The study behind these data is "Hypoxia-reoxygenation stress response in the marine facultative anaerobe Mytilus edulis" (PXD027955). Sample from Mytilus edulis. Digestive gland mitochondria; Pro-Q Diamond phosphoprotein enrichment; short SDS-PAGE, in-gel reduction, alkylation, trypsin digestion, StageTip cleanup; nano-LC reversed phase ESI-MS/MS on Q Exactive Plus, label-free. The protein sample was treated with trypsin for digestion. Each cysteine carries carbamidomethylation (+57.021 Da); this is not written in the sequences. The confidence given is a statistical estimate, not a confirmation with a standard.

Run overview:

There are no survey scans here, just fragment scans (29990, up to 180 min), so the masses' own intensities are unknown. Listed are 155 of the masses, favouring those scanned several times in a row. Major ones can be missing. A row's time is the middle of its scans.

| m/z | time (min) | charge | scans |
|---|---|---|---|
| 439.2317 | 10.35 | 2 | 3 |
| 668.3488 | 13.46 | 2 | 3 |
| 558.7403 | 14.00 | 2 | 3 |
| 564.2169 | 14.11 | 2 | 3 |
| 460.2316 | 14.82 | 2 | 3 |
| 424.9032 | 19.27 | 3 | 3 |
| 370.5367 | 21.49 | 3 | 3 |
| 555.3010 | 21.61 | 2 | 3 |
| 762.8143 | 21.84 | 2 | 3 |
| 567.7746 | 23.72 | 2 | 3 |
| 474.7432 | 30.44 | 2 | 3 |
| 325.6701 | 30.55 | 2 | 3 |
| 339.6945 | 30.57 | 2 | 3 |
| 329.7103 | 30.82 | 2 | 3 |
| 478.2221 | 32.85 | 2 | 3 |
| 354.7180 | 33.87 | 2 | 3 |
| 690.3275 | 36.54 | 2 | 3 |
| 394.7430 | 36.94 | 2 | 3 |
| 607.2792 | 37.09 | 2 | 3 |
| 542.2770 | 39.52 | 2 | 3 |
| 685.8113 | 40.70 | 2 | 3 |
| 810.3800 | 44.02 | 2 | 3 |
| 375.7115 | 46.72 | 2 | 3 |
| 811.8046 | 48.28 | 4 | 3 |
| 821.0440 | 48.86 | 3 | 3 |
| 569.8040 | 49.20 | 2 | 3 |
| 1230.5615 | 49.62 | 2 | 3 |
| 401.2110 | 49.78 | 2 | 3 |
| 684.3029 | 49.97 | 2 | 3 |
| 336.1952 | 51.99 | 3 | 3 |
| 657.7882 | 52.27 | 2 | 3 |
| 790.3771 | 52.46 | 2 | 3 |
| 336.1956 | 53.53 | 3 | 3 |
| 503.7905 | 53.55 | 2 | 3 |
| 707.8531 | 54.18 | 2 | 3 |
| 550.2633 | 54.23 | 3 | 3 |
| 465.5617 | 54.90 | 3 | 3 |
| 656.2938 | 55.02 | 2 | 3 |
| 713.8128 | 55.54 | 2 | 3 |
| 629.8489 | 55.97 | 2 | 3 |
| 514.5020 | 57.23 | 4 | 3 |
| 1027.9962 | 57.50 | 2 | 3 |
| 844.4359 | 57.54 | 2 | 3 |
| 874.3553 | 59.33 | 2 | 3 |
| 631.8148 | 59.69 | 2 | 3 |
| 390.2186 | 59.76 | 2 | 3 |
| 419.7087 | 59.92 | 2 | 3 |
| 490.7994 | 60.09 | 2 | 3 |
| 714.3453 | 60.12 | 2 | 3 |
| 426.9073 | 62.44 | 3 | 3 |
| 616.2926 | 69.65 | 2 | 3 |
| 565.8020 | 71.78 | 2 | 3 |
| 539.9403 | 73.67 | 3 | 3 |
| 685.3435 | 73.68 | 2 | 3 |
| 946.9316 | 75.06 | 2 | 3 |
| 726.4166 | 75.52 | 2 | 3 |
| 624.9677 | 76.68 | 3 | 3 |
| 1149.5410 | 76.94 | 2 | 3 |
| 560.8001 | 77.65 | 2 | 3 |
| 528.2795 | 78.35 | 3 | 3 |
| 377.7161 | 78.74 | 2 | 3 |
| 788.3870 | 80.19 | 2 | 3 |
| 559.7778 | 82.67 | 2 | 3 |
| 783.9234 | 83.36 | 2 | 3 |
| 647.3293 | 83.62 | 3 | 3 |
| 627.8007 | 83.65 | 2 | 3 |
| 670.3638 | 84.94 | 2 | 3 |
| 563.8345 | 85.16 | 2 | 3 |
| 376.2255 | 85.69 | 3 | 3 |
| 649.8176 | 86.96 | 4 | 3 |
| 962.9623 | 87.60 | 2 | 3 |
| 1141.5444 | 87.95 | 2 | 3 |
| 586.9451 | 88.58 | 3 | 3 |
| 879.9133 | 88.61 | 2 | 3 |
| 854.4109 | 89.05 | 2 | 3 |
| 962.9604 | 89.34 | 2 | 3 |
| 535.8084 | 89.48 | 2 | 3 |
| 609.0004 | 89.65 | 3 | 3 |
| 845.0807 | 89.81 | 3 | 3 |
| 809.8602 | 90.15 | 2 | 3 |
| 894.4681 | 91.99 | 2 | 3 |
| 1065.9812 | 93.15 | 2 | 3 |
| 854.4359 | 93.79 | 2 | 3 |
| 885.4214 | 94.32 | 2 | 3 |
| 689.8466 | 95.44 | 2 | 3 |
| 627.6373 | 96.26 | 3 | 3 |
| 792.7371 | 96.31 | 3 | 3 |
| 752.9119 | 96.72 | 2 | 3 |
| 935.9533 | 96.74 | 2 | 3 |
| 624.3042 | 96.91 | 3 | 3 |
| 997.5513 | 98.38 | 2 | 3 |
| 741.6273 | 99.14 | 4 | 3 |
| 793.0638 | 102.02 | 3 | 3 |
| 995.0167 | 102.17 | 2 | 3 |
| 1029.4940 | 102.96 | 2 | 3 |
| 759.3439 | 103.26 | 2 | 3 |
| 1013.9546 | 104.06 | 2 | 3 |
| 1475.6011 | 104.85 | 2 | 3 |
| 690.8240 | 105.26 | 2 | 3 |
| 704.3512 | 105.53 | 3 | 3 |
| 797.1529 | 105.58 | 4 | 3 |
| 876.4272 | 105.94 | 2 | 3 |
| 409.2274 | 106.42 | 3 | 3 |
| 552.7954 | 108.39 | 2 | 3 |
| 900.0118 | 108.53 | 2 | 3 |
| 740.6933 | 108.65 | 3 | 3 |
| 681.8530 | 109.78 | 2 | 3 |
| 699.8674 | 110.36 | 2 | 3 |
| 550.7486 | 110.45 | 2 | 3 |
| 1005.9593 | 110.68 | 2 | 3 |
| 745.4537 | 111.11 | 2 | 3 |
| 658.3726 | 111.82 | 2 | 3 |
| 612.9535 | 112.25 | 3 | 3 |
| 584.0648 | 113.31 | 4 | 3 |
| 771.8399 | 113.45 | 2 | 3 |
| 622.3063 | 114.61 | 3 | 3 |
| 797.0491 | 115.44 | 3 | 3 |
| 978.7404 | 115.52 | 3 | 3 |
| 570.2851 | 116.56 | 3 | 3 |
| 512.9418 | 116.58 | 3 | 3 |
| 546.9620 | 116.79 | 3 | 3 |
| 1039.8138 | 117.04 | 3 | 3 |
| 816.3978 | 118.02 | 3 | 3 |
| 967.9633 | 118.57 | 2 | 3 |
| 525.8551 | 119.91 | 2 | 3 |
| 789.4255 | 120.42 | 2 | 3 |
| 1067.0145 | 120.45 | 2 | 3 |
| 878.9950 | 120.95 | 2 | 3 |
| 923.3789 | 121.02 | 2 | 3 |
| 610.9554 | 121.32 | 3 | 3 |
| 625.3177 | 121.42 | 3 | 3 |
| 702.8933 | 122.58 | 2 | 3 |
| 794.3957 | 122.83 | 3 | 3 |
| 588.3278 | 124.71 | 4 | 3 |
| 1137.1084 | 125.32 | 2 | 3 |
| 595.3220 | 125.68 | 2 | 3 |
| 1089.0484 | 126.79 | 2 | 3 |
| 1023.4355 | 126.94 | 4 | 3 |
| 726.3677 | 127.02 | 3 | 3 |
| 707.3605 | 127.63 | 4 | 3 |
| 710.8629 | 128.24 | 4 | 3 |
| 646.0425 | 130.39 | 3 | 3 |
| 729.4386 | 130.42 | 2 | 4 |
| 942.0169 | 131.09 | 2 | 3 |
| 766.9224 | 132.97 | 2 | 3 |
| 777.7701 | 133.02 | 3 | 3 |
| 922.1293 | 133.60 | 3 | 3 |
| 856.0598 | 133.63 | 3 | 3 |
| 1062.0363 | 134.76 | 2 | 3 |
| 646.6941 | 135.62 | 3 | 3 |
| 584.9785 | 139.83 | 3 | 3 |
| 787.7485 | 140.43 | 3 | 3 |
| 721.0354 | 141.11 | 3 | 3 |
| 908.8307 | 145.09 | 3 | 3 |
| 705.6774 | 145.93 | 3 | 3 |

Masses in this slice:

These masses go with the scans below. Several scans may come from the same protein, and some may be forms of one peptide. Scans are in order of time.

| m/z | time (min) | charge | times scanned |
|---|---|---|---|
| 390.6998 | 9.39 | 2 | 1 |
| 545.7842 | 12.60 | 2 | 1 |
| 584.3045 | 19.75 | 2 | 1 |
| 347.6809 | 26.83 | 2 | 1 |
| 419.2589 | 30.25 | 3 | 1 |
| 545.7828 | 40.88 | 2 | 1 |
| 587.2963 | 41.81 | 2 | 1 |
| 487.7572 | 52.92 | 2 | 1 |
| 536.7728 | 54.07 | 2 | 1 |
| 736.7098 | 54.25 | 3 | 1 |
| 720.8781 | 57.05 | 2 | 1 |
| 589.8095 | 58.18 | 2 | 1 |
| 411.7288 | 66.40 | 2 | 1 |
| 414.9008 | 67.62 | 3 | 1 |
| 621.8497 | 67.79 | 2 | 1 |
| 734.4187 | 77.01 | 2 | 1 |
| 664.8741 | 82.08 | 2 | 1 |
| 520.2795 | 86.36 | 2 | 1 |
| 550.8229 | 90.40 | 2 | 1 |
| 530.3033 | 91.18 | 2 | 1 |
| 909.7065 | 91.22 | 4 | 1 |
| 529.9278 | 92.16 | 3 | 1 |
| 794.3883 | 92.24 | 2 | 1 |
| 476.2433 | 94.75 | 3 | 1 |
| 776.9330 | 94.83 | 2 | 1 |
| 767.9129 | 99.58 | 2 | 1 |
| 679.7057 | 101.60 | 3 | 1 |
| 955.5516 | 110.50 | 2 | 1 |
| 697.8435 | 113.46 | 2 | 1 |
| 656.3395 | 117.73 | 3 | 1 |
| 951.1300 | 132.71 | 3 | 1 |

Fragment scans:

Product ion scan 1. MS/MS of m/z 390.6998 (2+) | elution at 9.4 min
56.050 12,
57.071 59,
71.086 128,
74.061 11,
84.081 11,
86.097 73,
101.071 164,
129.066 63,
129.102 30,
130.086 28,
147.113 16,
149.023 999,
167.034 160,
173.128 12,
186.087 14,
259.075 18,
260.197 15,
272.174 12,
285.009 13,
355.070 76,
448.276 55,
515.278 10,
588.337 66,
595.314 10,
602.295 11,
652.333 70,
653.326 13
Fragment assignments:
* 147.113 = y1 +K
* 260.197 = y2 +L
* 448.276 = y4 +ST
* 595.314 = y5 +M(ox)
* 652.333 = y6 +G
* 129.066 = b2 +GA
* 186.087 = b3 +G
* 129.102 = y1-H2O
* 130.086 = y1-NH3
* 588.337 = y6-CH4SO
* 101.071 = a2
* 74.061 = imm(T)
* 84.081 = imm(K-NH3)
* 86.097 = imm(L/I)
Best candidate: GAGM(ox)STLK
Certainty: 0.99
Runners-up: none close

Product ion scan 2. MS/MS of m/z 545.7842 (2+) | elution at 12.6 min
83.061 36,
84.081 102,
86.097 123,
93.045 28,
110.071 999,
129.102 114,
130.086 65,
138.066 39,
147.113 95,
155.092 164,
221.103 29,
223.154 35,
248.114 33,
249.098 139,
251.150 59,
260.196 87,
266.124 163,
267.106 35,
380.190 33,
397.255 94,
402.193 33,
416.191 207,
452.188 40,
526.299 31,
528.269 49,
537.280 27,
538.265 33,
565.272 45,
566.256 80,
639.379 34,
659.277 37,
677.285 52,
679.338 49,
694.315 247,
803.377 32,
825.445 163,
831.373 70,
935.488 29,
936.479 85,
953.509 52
Fragment assignments:
* 147.113 = y1 +K
* 260.196 = y2 +L
* 397.255 = y3 +H
* 526.299 = y4 +E
* 639.379 = y5 +I
* 825.445 = y7 +GE
* 953.509 = y8 +Q
* 266.124 = b2 +HQ
* 452.188 = b4 +GE
* 565.272 = b5 +I
* 694.315 = b6 +E
* 831.373 = b7 +H
* 416.191 = b7++
* 129.102 = y1-H2O
* 130.086 = y1-NH3
* 935.488 = y8-H2O
* 936.479 = y8-NH3
* 248.114 = b2-H2O
* 249.098 = b2-NH3
* 677.285 = b6-NH3
* 537.280 = a5
* 803.377 = a7
* 223.154 = int(HL-CO)
* 251.150 = int(HL)
* 267.106 = int(EH)
* 380.190 = int(IEH)
* 84.081 = imm(K-NH3)
* 86.097 = imm(L/I)
* 110.071 = imm(H)
Best candidate: HQGEIEHLK
Certainty: 0.99
Runners-up: none close

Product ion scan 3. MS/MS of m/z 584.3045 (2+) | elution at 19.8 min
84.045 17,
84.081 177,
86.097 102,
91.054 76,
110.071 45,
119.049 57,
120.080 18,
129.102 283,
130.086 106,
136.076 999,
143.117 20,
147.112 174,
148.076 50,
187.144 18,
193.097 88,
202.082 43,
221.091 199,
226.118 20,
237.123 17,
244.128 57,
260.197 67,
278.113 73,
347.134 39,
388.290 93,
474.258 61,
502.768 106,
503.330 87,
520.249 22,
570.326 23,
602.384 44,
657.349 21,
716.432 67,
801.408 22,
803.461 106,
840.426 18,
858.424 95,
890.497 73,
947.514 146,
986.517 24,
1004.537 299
Fragment assignments:
* 147.112 = y1 +K
* 260.197 = y2 +I
* 388.290 = y3 +K
* 602.384 = y5 +VD
* 716.432 = y6 +N
* 803.461 = y7 +S
* 890.497 = y8 +S
* 947.514 = y9 +G
* 474.258 = y9++
* 1004.537 = y10 +G
* 502.768 = y10++
* 221.091 = b2 +YG
* 278.113 = b3 +G
* 129.102 = y1-H2O
* 130.086 = y1-NH3
* 986.517 = y10-H2O
* 347.134 = b4-H2O
* 193.097 = a2
* 202.082 = int(SN)
* 244.128 = int(DK)
* 84.081 = imm(K-NH3)
* 86.097 = imm(L/I)
* 136.076 = imm(Y)
Best candidate: YGGSSNVDKIK
Certainty: 0.99
Runners-up: none close

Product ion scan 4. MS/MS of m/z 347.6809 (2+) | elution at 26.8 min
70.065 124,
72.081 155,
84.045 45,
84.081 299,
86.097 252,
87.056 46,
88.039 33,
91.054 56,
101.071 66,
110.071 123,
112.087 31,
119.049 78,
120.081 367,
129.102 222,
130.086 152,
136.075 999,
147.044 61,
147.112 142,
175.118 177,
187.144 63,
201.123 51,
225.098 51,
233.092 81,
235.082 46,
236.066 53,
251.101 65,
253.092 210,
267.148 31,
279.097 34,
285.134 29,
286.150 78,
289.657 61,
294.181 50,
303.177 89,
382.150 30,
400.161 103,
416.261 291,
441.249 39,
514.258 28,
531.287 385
Fragment assignments: -
Best candidate: unidentified

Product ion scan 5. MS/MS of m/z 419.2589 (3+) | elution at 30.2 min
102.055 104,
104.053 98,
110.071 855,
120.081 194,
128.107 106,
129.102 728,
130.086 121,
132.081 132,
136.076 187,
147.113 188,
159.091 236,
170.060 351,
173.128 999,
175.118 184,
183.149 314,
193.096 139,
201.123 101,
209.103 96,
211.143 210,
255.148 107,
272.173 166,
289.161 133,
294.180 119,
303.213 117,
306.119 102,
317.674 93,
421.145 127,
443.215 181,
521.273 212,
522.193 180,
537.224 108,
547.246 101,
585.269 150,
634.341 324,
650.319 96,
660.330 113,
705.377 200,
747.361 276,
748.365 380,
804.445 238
Fragment assignments:
* 175.118 = y1 +R
* 272.173 = y2 +P
* 634.341 = y5 +PHQ
* 317.674 = y5++
* 705.377 = y6 +A
* 804.445 = y7 +V
* 110.071 = imm(H)
Best candidate: KLPIVAPHQPR
Certainty: 0.99
Runners-up: none close
Looks chimeric with: SIPAHSLEEGGR/3 at m/z 418.21, with b2 201.123, y3 289.161, y5 547.246, y6 660.330, y7 747.361

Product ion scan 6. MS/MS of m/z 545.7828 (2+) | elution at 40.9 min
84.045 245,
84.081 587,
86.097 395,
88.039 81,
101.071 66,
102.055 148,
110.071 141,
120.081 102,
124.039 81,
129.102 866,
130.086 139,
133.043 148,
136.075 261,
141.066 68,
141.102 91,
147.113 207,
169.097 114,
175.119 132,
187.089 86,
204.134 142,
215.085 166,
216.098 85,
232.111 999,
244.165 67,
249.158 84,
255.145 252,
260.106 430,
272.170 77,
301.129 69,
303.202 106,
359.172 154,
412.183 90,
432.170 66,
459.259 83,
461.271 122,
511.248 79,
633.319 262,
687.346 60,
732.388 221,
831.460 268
Fragment assignments:
* 147.113 = y1 +K
* 204.134 = y2 +G
* 303.202 = y3 +V
* 461.271 = y5 +GT
* 633.319 = y7 +GD
* 732.388 = y8 +V
* 831.460 = y9 +V
* 260.106 = b2 +CV
* 359.172 = b3 +V
* 129.102 = y1-H2O
* 130.086 = y1-NH3
* 133.043 = a1
* 232.111 = a2
* 84.081 = imm(K-NH3)
* 88.039 = imm(D)
Best candidate: CVVVGDGTVGK
Certainty: 0.99
Runners-up: none close

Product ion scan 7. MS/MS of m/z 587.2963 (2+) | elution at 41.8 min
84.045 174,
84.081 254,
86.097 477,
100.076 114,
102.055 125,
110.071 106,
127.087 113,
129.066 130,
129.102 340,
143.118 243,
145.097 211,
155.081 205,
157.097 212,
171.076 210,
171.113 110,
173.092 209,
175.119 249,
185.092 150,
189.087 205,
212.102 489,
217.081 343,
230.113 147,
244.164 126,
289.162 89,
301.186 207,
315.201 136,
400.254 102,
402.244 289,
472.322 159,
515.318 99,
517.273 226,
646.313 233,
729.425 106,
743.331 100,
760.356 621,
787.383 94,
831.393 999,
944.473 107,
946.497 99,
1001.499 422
Fragment assignments:
* 175.119 = y1 +R
* 289.162 = y2 +N
* 402.244 = y3 +L
* 517.273 = y4 +D
* 646.313 = y5 +E
* 760.356 = y6 +N
* 831.393 = y7 +A
* 944.473 = y8 +L
* 1001.499 = y9 +G
* 173.092 = b2 +AT
* 230.113 = b3 +G
* 743.331 = y6-NH3
* 155.081 = b2-H2O
* 212.102 = b3-H2O
* 145.097 = a2
* 143.118 = int(GL-CO)
* 171.113 = int(GL)
* 84.045 = imm(E-H2O)
* 86.097 = imm(L/I)
* 102.055 = imm(E)
Best candidate: ATGLANEDLNR
Certainty: 0.99
Runners-up: none close

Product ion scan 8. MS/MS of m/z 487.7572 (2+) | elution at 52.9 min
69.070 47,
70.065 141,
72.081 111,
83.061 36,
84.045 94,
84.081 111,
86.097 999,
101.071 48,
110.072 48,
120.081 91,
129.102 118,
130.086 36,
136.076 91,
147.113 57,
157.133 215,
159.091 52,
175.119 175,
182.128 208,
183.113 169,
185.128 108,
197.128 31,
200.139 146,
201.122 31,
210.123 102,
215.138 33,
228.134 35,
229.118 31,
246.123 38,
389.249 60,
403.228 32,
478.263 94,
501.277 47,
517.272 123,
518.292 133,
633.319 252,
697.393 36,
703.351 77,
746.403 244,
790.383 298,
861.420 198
Fragment assignments:
* 175.119 = y1 +R
* 403.228 = y3 +VE
* 517.272 = y4 +N
* 703.351 = y5 +W
* 790.383 = y6 +S
* 861.420 = y7 +A
* 185.128 = b2 +IA
* 157.133 = a2
* 201.122 = int(VE-CO)
* 229.118 = int(VE)
* 72.081 = imm(V)
* 84.045 = imm(E-H2O)
* 86.097 = imm(L/I)
* 159.091 = imm(W)
Best candidate: IASWNVER
Certainty: 0.99
Runners-up: none close
Looks chimeric with: QVIDETLR/2 at m/z 487.27, with b2 228.134, y3 389.249, y4 518.292, y5 633.319, y6 746.403

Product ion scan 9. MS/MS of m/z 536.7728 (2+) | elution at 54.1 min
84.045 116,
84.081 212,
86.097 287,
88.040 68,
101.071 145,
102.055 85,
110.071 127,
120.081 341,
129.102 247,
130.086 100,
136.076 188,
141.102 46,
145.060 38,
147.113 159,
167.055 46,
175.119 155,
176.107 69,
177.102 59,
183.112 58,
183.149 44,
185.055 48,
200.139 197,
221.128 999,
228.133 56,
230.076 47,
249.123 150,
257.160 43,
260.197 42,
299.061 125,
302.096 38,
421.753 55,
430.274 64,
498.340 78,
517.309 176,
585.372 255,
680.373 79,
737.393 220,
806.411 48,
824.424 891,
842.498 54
Fragment assignments:
* 175.119 = y1 +R
* 430.274 = y4 +GVV
* 517.309 = y5 +S
* 680.373 = y6 +Y
* 737.393 = y7 +G
* 824.424 = y8 +S
* 249.123 = b2 +TF
* 257.160 = y2-NH3
* 806.411 = y8-H2O
* 221.128 = a2
* 145.060 = int(SG)
* 120.081 = imm(F)
* 136.076 = imm(Y)
Best candidate: TFSGYSGVVR
Certainty: 0.99
Runners-up: none close

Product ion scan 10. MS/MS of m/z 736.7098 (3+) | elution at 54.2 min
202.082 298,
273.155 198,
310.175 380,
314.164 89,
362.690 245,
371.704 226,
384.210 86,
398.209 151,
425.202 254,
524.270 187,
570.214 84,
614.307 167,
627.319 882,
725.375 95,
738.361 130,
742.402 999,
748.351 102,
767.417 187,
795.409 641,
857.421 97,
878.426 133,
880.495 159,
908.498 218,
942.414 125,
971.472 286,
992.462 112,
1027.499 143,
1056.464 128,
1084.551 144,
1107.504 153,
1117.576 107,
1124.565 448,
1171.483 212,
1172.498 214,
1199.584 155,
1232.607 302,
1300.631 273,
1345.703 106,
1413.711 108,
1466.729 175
Fragment assignments:
* 742.402 = y6
* 371.704 = y6++
* 857.421 = y7 +D
* 971.472 = y8 +N
* 1084.551 = y9 +L
* 1199.584 = y10 +D
* 1300.631 = y11 +T
* 1413.711 = y12 +I
* 627.319 = b5
* 314.164 = b5++
* 362.690 = b6++ +P
* 795.409 = b7 +A
* 398.209 = b7++
* 908.498 = b8 +I
* 1124.565 = b10 +TD
* 1466.729 = b13 +LND
* 725.375 = y6-NH3
* 767.417 = a7
* 880.495 = a8
Best candidate: LRENNPAITDLNDPNRPMK
Certainty: 0.99
Runners-up: none close
Looks chimeric with: SGGVDNGM(ox)DVVDYK/2 at m/z 736.33, with b3 202.082, y2 310.175, y3 425.202, y4 524.270, y6 738.361, y9 1056.464

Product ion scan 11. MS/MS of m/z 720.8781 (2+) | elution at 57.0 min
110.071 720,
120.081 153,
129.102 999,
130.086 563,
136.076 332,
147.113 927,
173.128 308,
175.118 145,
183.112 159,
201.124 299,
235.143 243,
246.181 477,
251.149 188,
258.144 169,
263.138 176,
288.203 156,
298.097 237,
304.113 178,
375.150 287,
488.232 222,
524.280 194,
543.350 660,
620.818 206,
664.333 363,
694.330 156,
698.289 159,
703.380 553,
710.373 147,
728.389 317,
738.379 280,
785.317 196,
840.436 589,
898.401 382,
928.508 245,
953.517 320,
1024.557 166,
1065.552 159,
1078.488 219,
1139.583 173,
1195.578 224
Fragment assignments:
* 147.113 = y1 +K
* 246.181 = y2 +V
* 543.350 = y5 +PTV
* 703.380 = y6 +C
* 840.436 = y7 +H
* 953.517 = y8 +L
* 1024.557 = y9 +A
* 1139.583 = y10 +D
* 620.818 = y11++ +T
* 664.333 = y12++ +S
* 201.124 = b2 +IS
* 488.232 = b5 +TDA
* 738.379 = b7 +LH
* 898.401 = b8 +C
* 1195.578 = b11 +PTV
* 129.102 = y1-H2O
* 130.086 = y1-NH3
* 183.112 = b2-H2O
* 1078.488 = b10-H2O
* 173.128 = a2
* 251.149 = int(LH)
* 298.097 = int(HC)
* 304.113 = int(STD)
* 375.150 = int(STDA)
* 110.071 = imm(H)
Best candidate: ISTDALHCPTVVK
Certainty: 0.99
Runners-up: none close

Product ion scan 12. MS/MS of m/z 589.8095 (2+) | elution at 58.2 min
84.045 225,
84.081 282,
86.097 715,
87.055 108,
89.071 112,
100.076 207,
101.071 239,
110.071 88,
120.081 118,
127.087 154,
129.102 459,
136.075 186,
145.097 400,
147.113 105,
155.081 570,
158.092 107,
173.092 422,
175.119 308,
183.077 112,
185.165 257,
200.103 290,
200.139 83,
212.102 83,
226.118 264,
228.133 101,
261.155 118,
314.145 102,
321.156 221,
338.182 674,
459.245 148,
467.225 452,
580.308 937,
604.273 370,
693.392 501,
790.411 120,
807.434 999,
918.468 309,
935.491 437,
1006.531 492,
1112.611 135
Fragment assignments:
* 175.119 = y1 +R
* 338.182 = y2 +Y
* 467.225 = y3 +E
* 580.308 = y4 +I
* 693.392 = y5 +I
* 807.434 = y6 +N
* 935.491 = y7 +Q
* 1006.531 = y8 +A
* 173.092 = b2 +AT
* 158.092 = y1-NH3
* 321.156 = y2-NH3
* 790.411 = y6-NH3
* 918.468 = y7-NH3
* 459.245 = y7-H2O++
* 155.081 = b2-H2O
* 226.118 = b3-H2O
* 145.097 = a2
* 200.103 = int(AQ)
* 200.139 = int(NI-CO)
* 228.133 = int(NI)
* 314.145 = int(AQN)
* 84.045 = imm(E-H2O)
* 86.097 = imm(L/I)
* 87.055 = imm(N)
* 101.071 = imm(Q)
* 136.075 = imm(Y)
Best candidate: ATAQNIIEYR
Certainty: 0.99
Runners-up: none close

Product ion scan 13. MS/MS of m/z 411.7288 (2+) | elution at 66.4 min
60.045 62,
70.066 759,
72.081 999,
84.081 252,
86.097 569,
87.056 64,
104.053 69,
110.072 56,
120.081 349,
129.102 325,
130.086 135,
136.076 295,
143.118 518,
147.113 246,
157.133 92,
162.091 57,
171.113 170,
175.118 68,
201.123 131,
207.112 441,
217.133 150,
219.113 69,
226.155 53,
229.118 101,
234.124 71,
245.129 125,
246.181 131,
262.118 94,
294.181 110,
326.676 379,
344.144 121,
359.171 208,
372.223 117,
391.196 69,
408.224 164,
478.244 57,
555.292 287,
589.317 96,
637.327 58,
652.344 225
Fragment assignments:
* 147.113 = y1 +K
* 294.181 = y2 +F
* 408.224 = y3 +N
* 555.292 = y4 +F
* 652.344 = y5 +P
* 326.676 = y5++
* 171.113 = b2 +VA
* 129.102 = y1-H2O
* 130.086 = y1-NH3
* 391.196 = y3-NH3
* 143.118 = a2
* 217.133 = int(PF-CO)
* 234.124 = int(FN-CO)
* 245.129 = int(PF)
* 262.118 = int(FN)
* 359.171 = int(PFN)
* 70.066 = imm(P)
* 72.081 = imm(V)
* 84.081 = imm(K-NH3)
* 87.056 = imm(N)
* 120.081 = imm(F)
Best candidate: VAPFNFK
Certainty: 0.90
Runners-up: none close

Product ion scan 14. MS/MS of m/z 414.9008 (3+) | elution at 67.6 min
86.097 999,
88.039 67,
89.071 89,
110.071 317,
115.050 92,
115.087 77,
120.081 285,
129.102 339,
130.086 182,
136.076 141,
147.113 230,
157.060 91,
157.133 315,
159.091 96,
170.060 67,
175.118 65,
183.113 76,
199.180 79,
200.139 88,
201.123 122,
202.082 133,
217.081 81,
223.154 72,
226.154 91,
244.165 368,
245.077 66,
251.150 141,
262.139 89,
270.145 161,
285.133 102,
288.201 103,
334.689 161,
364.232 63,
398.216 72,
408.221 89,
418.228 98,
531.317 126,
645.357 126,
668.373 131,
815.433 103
Fragment assignments:
* 147.113 = y1 +K
* 244.165 = y2 +P
* 418.228 = y4 +SS
* 531.317 = y5 +L
* 668.373 = y6 +H
* 334.689 = y6++
* 815.433 = y7 +F
* 408.221 = y7++
* 202.082 = b2 +SN
* 129.102 = y1-H2O
* 130.086 = y1-NH3
* 226.154 = y2-H2O
* 183.113 = int(LS-H2O)
* 201.123 = int(LS)
* 223.154 = int(HL-CO)
* 251.150 = int(HL)
* 285.133 = int(FH)
* 398.216 = int(LFH)
* 86.097 = imm(L/I)
* 110.071 = imm(H)
* 120.081 = imm(F)
Best candidate: SNILFHLSSPK
Certainty: 0.99
Runners-up: none close

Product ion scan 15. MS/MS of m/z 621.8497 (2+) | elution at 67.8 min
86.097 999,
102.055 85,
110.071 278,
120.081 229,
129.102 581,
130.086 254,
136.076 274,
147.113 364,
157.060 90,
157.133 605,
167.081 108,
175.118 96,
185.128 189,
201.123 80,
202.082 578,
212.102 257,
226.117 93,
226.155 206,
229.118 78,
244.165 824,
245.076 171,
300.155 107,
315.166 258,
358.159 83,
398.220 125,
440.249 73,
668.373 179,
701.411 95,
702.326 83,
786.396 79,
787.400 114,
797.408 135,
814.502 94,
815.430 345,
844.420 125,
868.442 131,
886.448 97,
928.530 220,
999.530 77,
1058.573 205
Same neutral mass as scan 14, in a different charge state and at about the same time. Recurring here: that scan's b2, y1, y2 and y6.
Fragment assignments:
* 147.113 = y1 +K
* 244.165 = y2 +P
* 668.373 = y6
* 928.530 = y8 +LF
* 202.082 = b2 +SN
* 315.166 = b3 +I
* 999.530 = b9
* 129.102 = y1-H2O
* 130.086 = y1-NH3
* 226.155 = y2-H2O
* 201.123 = int(LS)
* 398.220 = int(LFH)
* 86.097 = imm(L/I)
* 110.071 = imm(H)
* 120.081 = imm(F)
Best candidate: SNILFHLSSPK
Certainty: 0.90
Runners-up: none close
Looks chimeric with: ALDELDKTIPK/2 at m/z 621.85, with b2 185.128, b3 300.155, y7 814.502, b8 886.448, y9 1058.573

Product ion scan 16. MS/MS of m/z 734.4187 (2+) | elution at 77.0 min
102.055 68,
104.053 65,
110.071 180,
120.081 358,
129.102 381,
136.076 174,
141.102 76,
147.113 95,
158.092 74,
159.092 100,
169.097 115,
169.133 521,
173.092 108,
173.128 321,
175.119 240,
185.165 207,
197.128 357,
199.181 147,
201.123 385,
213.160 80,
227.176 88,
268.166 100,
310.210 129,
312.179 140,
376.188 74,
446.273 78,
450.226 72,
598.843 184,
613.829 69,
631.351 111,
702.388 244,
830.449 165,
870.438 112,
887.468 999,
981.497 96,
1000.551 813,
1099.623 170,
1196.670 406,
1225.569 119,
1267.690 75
Fragment assignments: -
Best candidate: unassigned

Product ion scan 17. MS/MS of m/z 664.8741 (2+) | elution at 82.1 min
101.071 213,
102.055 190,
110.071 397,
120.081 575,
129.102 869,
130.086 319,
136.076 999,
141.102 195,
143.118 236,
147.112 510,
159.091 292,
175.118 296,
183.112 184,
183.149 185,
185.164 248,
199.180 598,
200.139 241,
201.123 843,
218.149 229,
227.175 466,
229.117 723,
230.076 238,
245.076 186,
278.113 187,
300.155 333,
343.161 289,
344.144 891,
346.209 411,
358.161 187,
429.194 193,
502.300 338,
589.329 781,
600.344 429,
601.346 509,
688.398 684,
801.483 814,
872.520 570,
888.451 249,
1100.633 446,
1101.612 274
Fragment assignments:
* 147.112 = y1 +K
* 218.149 = y2 +A
* 346.209 = y4 +GA
* 502.300 = y6 +GV
* 589.329 = y7 +S
* 688.398 = y8 +V
* 801.483 = y9 +L
* 872.520 = y10 +A
* 1100.633 = y12 +DL
* 229.117 = b2 +VE
* 344.144 = b3 +D
* 129.102 = y1-H2O
* 130.086 = y1-NH3
* 200.139 = y2-H2O
* 201.123 = a2
* 245.076 = int(ED)
* 300.155 = int(DLA)
* 358.161 = int(EDL)
* 429.194 = int(EDLA)
* 102.055 = imm(E)
Best candidate: VEDLALVSGVGAAK
Certainty: 0.99
Runners-up: none close

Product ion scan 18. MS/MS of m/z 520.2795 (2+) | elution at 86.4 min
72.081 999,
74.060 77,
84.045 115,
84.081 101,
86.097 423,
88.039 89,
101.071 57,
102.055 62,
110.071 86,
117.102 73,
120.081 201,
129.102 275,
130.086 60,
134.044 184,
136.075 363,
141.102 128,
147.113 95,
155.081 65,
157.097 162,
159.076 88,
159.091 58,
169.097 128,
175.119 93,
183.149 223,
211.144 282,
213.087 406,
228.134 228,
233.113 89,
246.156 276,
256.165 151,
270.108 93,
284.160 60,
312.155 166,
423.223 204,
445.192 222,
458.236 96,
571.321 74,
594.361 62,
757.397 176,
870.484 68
Fragment assignments:
* 134.044 = y1 +D
* 233.113 = y2 +V
* 445.192 = y4 +PD
* 157.097 = b2 +GV
* 256.165 = b3 +V
* 594.361 = b6 +QPL
* 129.102 = a2
* 312.155 = int(PDV)
* 423.223 = int(PLPD)
* 72.081 = imm(V)
* 84.045 = imm(Q-NH3)
* 86.097 = imm(L/I)
* 88.039 = imm(D)
* 101.071 = imm(Q)
Best candidate: GVVQPLPDVD with an M+1 precursor
Certainty: 0.99
Runners-up: none close

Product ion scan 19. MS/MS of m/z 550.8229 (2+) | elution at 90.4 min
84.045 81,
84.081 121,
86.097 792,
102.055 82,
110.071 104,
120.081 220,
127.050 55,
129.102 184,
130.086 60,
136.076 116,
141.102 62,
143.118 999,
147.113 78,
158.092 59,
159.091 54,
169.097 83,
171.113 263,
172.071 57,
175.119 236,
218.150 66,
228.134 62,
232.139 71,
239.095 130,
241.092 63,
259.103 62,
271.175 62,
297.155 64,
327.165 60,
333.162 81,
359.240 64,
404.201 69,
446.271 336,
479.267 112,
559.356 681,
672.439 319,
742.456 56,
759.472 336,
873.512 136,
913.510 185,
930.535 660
Fragment assignments:
* 175.119 = y1 +R
* 359.240 = y3 +AI
* 446.271 = y4 +S
* 559.356 = y5 +L
* 672.439 = y6 +I
* 759.472 = y7 +S
* 873.512 = y8 +N
* 930.535 = y9 +G
* 171.113 = b2 +GI
* 228.134 = b3 +G
* 158.092 = y1-NH3
* 271.175 = y2-NH3
* 913.510 = y9-NH3
* 143.118 = a2
* 172.071 = int(GN)
* 241.092 = int(GNS-H2O)
* 259.103 = int(GNS)
* 86.097 = imm(L/I)
Best candidate: GIGNSILSAIR
Certainty: 0.99
Runners-up: none close

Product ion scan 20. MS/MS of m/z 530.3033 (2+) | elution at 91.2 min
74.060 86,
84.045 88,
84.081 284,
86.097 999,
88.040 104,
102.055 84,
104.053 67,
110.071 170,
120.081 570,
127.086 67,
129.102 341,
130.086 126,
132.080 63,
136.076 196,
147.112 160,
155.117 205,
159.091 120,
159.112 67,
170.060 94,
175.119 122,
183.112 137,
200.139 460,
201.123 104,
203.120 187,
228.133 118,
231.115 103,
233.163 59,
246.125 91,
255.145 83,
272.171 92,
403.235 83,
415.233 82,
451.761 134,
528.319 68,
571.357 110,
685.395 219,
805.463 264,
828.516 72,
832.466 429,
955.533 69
Fragment assignments:
* 175.119 = y1 +R
* 272.171 = y2 +P
* 571.357 = y5 +SVL
* 685.395 = y6 +N
* 832.466 = y7 +F
* 228.133 = b2 +NL
* 255.145 = y2-NH3
* 200.139 = a2
* 86.097 = imm(L/I)
* 120.081 = imm(F)
Best candidate: NLFNSVLPR
Certainty: 0.99
Runners-up: none close

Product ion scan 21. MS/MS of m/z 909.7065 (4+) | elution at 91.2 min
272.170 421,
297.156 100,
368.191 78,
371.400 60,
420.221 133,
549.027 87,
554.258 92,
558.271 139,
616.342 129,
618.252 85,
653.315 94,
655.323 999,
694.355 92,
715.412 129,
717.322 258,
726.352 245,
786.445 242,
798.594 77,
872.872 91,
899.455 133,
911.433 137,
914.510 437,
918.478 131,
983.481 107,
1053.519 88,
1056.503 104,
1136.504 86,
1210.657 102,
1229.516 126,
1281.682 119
Fragment assignments:
* 558.271 = y5
* 655.323 = y6 +P
* 726.352 = y7 +A
* 1053.519 = y11
* 618.252 = b7
* 717.322 = b8 +V
* 911.433 = b10 +PP
* 554.258 = y12-NH3++
* 297.156 = int(AQP)
* 368.191 = int(PGAAA)
* 420.221 = int(PPGPA)
Best candidate: AEM(ox)AAGAVPPGPAPVVAQPGAAAPTQWAAAGQAPPGCPK with an M+2 precursor
Certainty: 0.60
Runners-up: none close

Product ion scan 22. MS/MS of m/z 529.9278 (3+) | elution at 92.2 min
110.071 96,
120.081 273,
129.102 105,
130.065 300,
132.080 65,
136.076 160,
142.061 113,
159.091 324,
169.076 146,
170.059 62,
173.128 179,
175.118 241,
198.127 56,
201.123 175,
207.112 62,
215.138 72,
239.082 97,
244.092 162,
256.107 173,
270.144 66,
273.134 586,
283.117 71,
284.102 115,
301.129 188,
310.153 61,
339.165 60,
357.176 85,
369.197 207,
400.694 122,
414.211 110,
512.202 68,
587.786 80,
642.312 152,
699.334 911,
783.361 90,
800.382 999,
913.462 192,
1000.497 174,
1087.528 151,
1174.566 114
Fragment assignments:
* 175.118 = y1 +R
* 369.197 = y3 +GH
* 642.312 = y5 +LC
* 699.334 = y6 +G
* 800.382 = y7 +T
* 400.694 = y7++
* 913.462 = y8 +L
* 1000.497 = y9 +S
* 1087.528 = y10 +S
* 1174.566 = y11 +S
* 587.786 = y11++
* 301.129 = b2 +NW
* 414.211 = b3 +L
* 512.202 = y4-NH3
* 783.361 = y7-NH3
* 283.117 = b2-H2O
* 284.102 = b2-NH3
* 273.134 = a2
* 173.128 = int(LS-CO)
* 201.123 = int(LS)
* 215.138 = int(LT)
* 110.071 = imm(H)
* 159.091 = imm(W)
Best candidate: NWLSSSLTGLCGHR
Certainty: 0.99
Runners-up: none close

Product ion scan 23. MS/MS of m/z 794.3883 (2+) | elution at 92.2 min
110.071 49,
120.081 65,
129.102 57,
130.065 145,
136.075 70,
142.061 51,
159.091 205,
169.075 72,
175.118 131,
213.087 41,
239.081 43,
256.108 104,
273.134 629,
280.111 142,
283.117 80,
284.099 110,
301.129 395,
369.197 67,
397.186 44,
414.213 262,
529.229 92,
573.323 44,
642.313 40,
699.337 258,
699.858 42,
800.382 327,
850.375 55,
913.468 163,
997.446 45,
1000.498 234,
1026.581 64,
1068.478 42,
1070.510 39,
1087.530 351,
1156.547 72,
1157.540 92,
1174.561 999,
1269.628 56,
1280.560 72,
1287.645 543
The same neutral mass as scan 22, at another charge and at about the same time. The peaks in common include scan 22's y3, y5, y6, y7, y8, y9, y10 and y11.
Fragment assignments:
* 175.118 = y1 +R
* 369.197 = y3 +GH
* 529.229 = y4 +C
* 642.313 = y5 +L
* 699.337 = y6 +G
* 800.382 = y7 +T
* 913.468 = y8 +L
* 1000.498 = y9 +S
* 1087.530 = y10 +S
* 1174.561 = y11 +S
* 1287.645 = y12 +L
* 301.129 = b2 +NW
* 414.213 = b3 +L
* 1070.510 = y10-NH3
* 1156.547 = y11-H2O
* 1157.540 = y11-NH3
* 1269.628 = y12-H2O
* 283.117 = b2-H2O
* 284.099 = b2-NH3
* 397.186 = b3-NH3
* 273.134 = a2
* 110.071 = imm(H)
* 159.091 = imm(W)
Best candidate: NWLSSSLTGLCGHR
Certainty: 0.99
Runners-up: none close

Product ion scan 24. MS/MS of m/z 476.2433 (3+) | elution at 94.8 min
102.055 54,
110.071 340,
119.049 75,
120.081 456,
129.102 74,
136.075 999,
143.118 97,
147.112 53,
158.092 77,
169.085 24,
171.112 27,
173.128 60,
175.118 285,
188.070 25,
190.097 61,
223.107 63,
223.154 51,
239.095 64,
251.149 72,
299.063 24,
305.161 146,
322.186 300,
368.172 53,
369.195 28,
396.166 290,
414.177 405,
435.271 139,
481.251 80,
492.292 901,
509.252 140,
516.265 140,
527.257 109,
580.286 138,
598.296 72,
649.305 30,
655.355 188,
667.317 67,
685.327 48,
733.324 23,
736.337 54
Fragment assignments:
* 175.118 = y1 +R
* 322.186 = y2 +F
* 435.271 = y3 +L
* 492.292 = y4 +G
* 655.355 = y5 +Y
* 414.177 = b3 +EFH
* 527.257 = b4 +I
* 598.296 = b5 +A
* 685.327 = b6 +S
* 158.092 = y1-NH3
* 305.161 = y2-NH3
* 396.166 = b3-H2O
* 509.252 = b4-H2O
* 580.286 = b5-H2O
* 667.317 = b6-H2O
* 102.055 = a1
* 143.118 = int(GL-CO)
* 171.112 = int(GL)
* 223.154 = int(HI-CO)
* 251.149 = int(HI)
* 110.071 = imm(H)
* 120.081 = imm(F)
* 136.075 = imm(Y)
Best candidate: EFHIASSYGLFR
Certainty: 0.99
Runners-up: none close

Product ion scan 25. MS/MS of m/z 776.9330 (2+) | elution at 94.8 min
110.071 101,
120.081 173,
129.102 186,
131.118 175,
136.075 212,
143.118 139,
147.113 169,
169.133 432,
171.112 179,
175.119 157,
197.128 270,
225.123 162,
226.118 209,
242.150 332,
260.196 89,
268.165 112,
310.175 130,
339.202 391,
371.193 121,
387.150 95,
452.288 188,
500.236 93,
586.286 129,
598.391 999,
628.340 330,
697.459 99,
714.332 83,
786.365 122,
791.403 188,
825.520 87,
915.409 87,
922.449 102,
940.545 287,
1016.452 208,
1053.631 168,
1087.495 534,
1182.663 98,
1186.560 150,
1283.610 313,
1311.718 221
Fragment assignments:
* 147.113 = y1 +K
* 260.196 = y2 +I
* 598.391 = y5 +PQL
* 697.459 = y6 +V
* 825.520 = y7 +Q
* 940.545 = y8 +D
* 1053.631 = y9 +I
* 1182.663 = y10 +E
* 1311.718 = y11 +E
* 242.150 = b2 +LQ
* 371.193 = b3 +E
* 500.236 = b4 +E
* 129.102 = y1-H2O
* 225.123 = b2-NH3
* 339.202 = int(PQL)
* 387.150 = int(QEE)
* 452.288 = int(PQLI)
Best candidate: LQEEIDQVPQLIK
Certainty: 0.99
Runners-up: none close

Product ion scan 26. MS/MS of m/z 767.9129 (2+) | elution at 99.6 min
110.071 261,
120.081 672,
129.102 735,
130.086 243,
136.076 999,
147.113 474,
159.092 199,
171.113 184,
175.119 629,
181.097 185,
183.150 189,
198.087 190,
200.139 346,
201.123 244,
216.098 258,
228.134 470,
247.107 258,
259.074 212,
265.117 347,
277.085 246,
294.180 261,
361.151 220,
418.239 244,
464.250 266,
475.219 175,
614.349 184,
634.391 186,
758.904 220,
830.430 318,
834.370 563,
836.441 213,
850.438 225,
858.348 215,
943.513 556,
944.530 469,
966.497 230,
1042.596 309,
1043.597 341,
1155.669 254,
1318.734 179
Fragment assignments: -
Best candidate: no reliable match

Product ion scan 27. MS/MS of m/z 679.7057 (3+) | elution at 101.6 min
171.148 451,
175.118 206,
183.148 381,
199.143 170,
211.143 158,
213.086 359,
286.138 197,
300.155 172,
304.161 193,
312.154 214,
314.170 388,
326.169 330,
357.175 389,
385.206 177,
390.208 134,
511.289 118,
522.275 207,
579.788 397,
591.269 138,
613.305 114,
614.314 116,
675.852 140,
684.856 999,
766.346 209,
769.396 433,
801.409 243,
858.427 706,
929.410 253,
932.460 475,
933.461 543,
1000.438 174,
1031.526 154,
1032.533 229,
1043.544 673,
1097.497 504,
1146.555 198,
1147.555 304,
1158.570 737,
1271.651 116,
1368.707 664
Fragment assignments: -
Best candidate: none found
Some peaks fit a peptide that may have been co-isolated: VVDALGIPIDGKGPLGTEER/3 at m/z 679.37, with y1 175.118, b2 199.143, y2 304.161, b3 314.170, b4 385.206, y5 591.269, y7 801.409, y8 858.427, y10 1043.544, y11 1158.570, y12 1271.651, y13 1368.707

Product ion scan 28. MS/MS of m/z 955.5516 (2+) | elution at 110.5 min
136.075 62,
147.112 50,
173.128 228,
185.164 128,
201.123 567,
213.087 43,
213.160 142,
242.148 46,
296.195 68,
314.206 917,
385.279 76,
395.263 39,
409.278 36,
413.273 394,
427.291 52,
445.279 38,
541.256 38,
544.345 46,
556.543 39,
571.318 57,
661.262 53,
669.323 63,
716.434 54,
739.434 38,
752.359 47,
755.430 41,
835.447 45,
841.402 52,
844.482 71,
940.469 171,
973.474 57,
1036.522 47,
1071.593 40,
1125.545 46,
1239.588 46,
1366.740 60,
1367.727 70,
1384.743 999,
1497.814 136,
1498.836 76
Fragment assignments:
* 147.112 = y1 +K
* 445.279 = y4 +ANI
* 544.345 = y5 +V
* 716.434 = y7 +TA
* 844.482 = y8 +Q
* 1384.743 = y13
* 1497.814 = y14 +I
* 201.123 = b2 +TV
* 314.206 = b3 +L
* 413.273 = b4 +V
* 1366.740 = b13
* 1367.727 = y13-NH3
* 296.195 = b3-H2O
* 395.263 = b4-H2O
* 173.128 = a2
* 385.279 = a4
* 185.164 = int(VL-CO)
* 213.160 = int(VL)
* 242.148 = int(LQ)
* 541.256 = int(PSENL)
Best candidate: TVLVIPSENLQTAVANIK
Certainty: 0.99
Runners-up: none close

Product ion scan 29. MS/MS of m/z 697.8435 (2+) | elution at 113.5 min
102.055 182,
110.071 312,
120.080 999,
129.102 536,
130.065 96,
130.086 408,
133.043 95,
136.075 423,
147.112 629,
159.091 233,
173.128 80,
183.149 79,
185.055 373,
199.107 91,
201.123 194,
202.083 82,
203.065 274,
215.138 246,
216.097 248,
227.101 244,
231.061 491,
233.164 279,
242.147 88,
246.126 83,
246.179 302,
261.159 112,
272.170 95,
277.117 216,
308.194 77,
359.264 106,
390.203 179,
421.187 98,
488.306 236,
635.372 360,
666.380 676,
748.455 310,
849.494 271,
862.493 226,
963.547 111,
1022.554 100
Fragment assignments:
* 147.112 = y1 +K
* 246.179 = y2 +V
* 359.264 = y3 +I
* 488.306 = y4 +E
* 635.372 = y5 +F
* 748.455 = y6 +L
* 849.494 = y7 +T
* 963.547 = y8 +N
* 231.061 = b2 +DD
* 129.102 = y1-H2O
* 130.086 = y1-NH3
* 203.065 = a2
* 202.083 = int(SN)
* 215.138 = int(TL)
* 216.097 = int(NT)
* 233.164 = int(LF-CO)
* 261.159 = int(LF)
* 277.117 = int(FE)
* 390.203 = int(LFE)
* 102.055 = imm(E)
* 120.080 = imm(F)
Best candidate: DDSNNTLFEIVK
Certainty: 0.99
Runners-up: none close

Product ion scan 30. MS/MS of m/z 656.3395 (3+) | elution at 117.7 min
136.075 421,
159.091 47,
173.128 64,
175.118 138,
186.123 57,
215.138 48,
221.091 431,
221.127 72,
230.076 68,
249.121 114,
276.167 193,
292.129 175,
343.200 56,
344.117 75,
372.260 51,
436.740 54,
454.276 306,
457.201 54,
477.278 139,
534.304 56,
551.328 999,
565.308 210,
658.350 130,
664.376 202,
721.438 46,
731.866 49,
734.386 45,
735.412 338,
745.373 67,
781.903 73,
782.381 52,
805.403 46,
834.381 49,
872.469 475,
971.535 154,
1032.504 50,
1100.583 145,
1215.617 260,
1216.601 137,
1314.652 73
Fragment assignments:
* 175.118 = y1 +R
* 565.308 = y5
* 664.376 = y6 +V
* 735.412 = y7 +A
* 872.469 = y8 +H
* 436.740 = y8++
* 971.535 = y9 +V
* 1100.583 = y10 +E
* 1215.617 = y11 +D
* 781.903 = y14++ +TFV
* 221.091 = b2 +YG
* 292.129 = b3 +A
* 734.386 = b7-H2O
* 215.138 = int(LT)
* 221.127 = int(TF-CO)
* 249.121 = int(TF)
* 136.075 = imm(Y)
Best candidate: YGALTFVDEVHAVGLYGR
Certainty: 0.99
Runners-up: none close

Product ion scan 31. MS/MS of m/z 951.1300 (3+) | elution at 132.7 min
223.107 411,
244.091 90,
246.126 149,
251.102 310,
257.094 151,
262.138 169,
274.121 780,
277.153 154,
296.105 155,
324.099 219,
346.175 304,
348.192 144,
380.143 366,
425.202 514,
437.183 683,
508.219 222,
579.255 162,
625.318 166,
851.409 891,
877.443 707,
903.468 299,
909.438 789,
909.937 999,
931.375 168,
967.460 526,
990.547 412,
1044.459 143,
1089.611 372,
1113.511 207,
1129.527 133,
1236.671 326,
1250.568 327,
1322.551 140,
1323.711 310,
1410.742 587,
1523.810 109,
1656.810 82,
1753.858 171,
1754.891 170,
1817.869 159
Fragment assignments:
* 262.138 = y2 +DK
* 425.202 = y3 +Y
* 625.318 = y5 +TV
* 851.409 = y7 +PE
* 1113.511 = y9 +FD
* 1250.568 = y10 +H
* 1817.869 = y15
* 909.438 = y15++
* 274.121 = b2 +IC
* 437.183 = b3 +Y
* 1656.810 = y14-CH4SO
* 877.443 = y15-CH4SO++
* 246.126 = a2
* 348.192 = int(YLA)
* 508.219 = int(CYLA)
* 909.937 = y15++ iso1
Best candidate: ICYLAAVQDPPM(ox)LLHFDPETVYDK
Certainty: 0.90
Runners-up: none close

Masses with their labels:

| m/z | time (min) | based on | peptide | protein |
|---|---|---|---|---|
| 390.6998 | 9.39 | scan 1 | GAGM(ox)STLK | Zinc transporter ZIP11 (A0A8S3S4H8) |
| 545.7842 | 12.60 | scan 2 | HQGEIEHLK | Mitochondria-eating protein (A0A8S3SQH1) |
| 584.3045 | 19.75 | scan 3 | YGGSSNVDKIK | protein disulfide-isomerase (A0A8S3QTX6) |
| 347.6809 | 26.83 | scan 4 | unassigned | - |
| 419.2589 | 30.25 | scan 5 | KLPIVAPHQPR | Lipase maturation factor (A0A8S3QCE1) |
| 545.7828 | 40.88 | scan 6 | CVVVGDGTVGK | RAC1 (A0A8S3T4B4) |
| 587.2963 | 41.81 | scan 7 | ATGLANEDLNR | Uncharacterized protein (A0A8S3QKQ5) |
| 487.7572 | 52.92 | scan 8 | IASWNVER | Endonuclease/exonuclease/phosphatase family domain-containing protein 1 (A0A8S3QGN7) |
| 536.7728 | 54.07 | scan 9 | TFSGYSGVVR | Uncharacterized protein (A0A8S3QKQ5) |
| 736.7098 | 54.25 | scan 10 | LRENNPAITDLNDPNRPMK | Mitochondria-eating protein (A0A8S3SQH1) |
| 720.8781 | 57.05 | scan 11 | ISTDALHCPTVVK | Mitochondria-eating protein (A0A8S3SQH1) |
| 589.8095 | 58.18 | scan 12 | ATAQNIIEYR | Endonuclease/exonuclease/phosphatase family domain-containing protein 1 (A0A8S3QGN7) |
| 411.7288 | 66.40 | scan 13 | VAPFNFK | Endonuclease/exonuclease/phosphatase family domain-containing protein 1 (A0A8S3QGN7) |
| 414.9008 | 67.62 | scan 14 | SNILFHLSSPK | MTOR-associated protein MEAK7 (A0A8S3QRC8) |
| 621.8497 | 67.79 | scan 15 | SNILFHLSSPK | MTOR-associated protein MEAK7 (A0A8S3QRC8) |
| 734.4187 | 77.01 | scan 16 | unassigned | - |
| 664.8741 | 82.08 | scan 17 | VEDLALVSGVGAAK | Endonuclease/exonuclease/phosphatase family domain-containing protein 1 (A0A8S3QGN7) |
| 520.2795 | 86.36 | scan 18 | GVVQPLPDVD with an M+1 precursor | Mitochondria-eating protein (A0A8S3SQH1) |
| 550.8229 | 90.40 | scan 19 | GIGNSILSAIR | Endonuclease/exonuclease/phosphatase family domain-containing protein 1 (A0A8S3QGN7) |
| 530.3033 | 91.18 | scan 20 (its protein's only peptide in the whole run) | NLFNSVLPR | Nose resistant-to-fluoxetine protein N-terminal domain-containing protein (A0A8S3TZK6) (rests on one peptide) |
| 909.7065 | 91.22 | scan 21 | AEM(ox)AAGAVPPGPAPVVAQPGAAAPTQWAAAGQAPPGCPK with an M+2 precursor (uncertain) | Phospholipid scramblase (A0A8S3U0V9), if the peptide is right |
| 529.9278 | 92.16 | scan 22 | NWLSSSLTGLCGHR | protein disulfide-isomerase (A0A8S3QTX6) |
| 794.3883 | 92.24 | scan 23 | NWLSSSLTGLCGHR | protein disulfide-isomerase (A0A8S3QTX6) |
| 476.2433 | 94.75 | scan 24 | EFHIASSYGLFR | Lipase maturation factor (A0A8S3QCE1) |
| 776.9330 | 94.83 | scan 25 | LQEEIDQVPQLIK | Uncharacterized protein (A0A8S3QKQ5) |
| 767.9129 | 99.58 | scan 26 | unassigned | - |
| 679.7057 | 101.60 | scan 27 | unassigned | - |
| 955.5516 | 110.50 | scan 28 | TVLVIPSENLQTAVANIK | Protein BCCIP homolog (A0A8S3RWG5) |
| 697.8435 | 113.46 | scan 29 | DDSNNTLFEIVK | Adk (A0A8S3U7C8) |
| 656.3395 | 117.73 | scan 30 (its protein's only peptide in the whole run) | YGALTFVDEVHAVGLYGR | 5-aminolevulinate synthase (A0A8S3RG06) (rests on one peptide) |
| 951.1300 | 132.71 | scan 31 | ICYLAAVQDPPM(ox)LLHFDPETVYDK | Mitochondria-eating protein (A0A8S3SQH1) |

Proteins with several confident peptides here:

- Scans 2, 10, 11, 18 and 31: 5 peptides of Mitochondria-eating protein (MEDL_34499, A0A8S3SQH1). These scans cover residues 150-158, 189-207, 306-318, 333-356 and 389-398 of its 398 residues.
- Scans 3, 22 and 23: 2 peptides of protein disulfide-isomerase (MEDL_14712, A0A8S3QTX6). These scans cover residues 415-439 of its 1576 residues.
- Scans 5 and 24: 2 peptides of Lipase maturation factor (MEDL_9336, A0A8S3QCE1). These scans cover residues 179-190 and 228-238 of its 490 residues.
- Scans 7, 9 and 25: 3 peptides of Uncharacterized protein (MEDL_10751, A0A8S3QKQ5). These scans cover residues 119-142 and 232-241 of its 293 residues.
- Scans 8, 12, 13, 17 and 19: 5 peptides of Endonuclease/exonuclease/phosphatase family domain-containing protein 1 (MEDL_10764, A0A8S3QGN7). These scans cover residues 65-74, 83-96, 193-203, 267-273 and 282-289 of its 786 residues.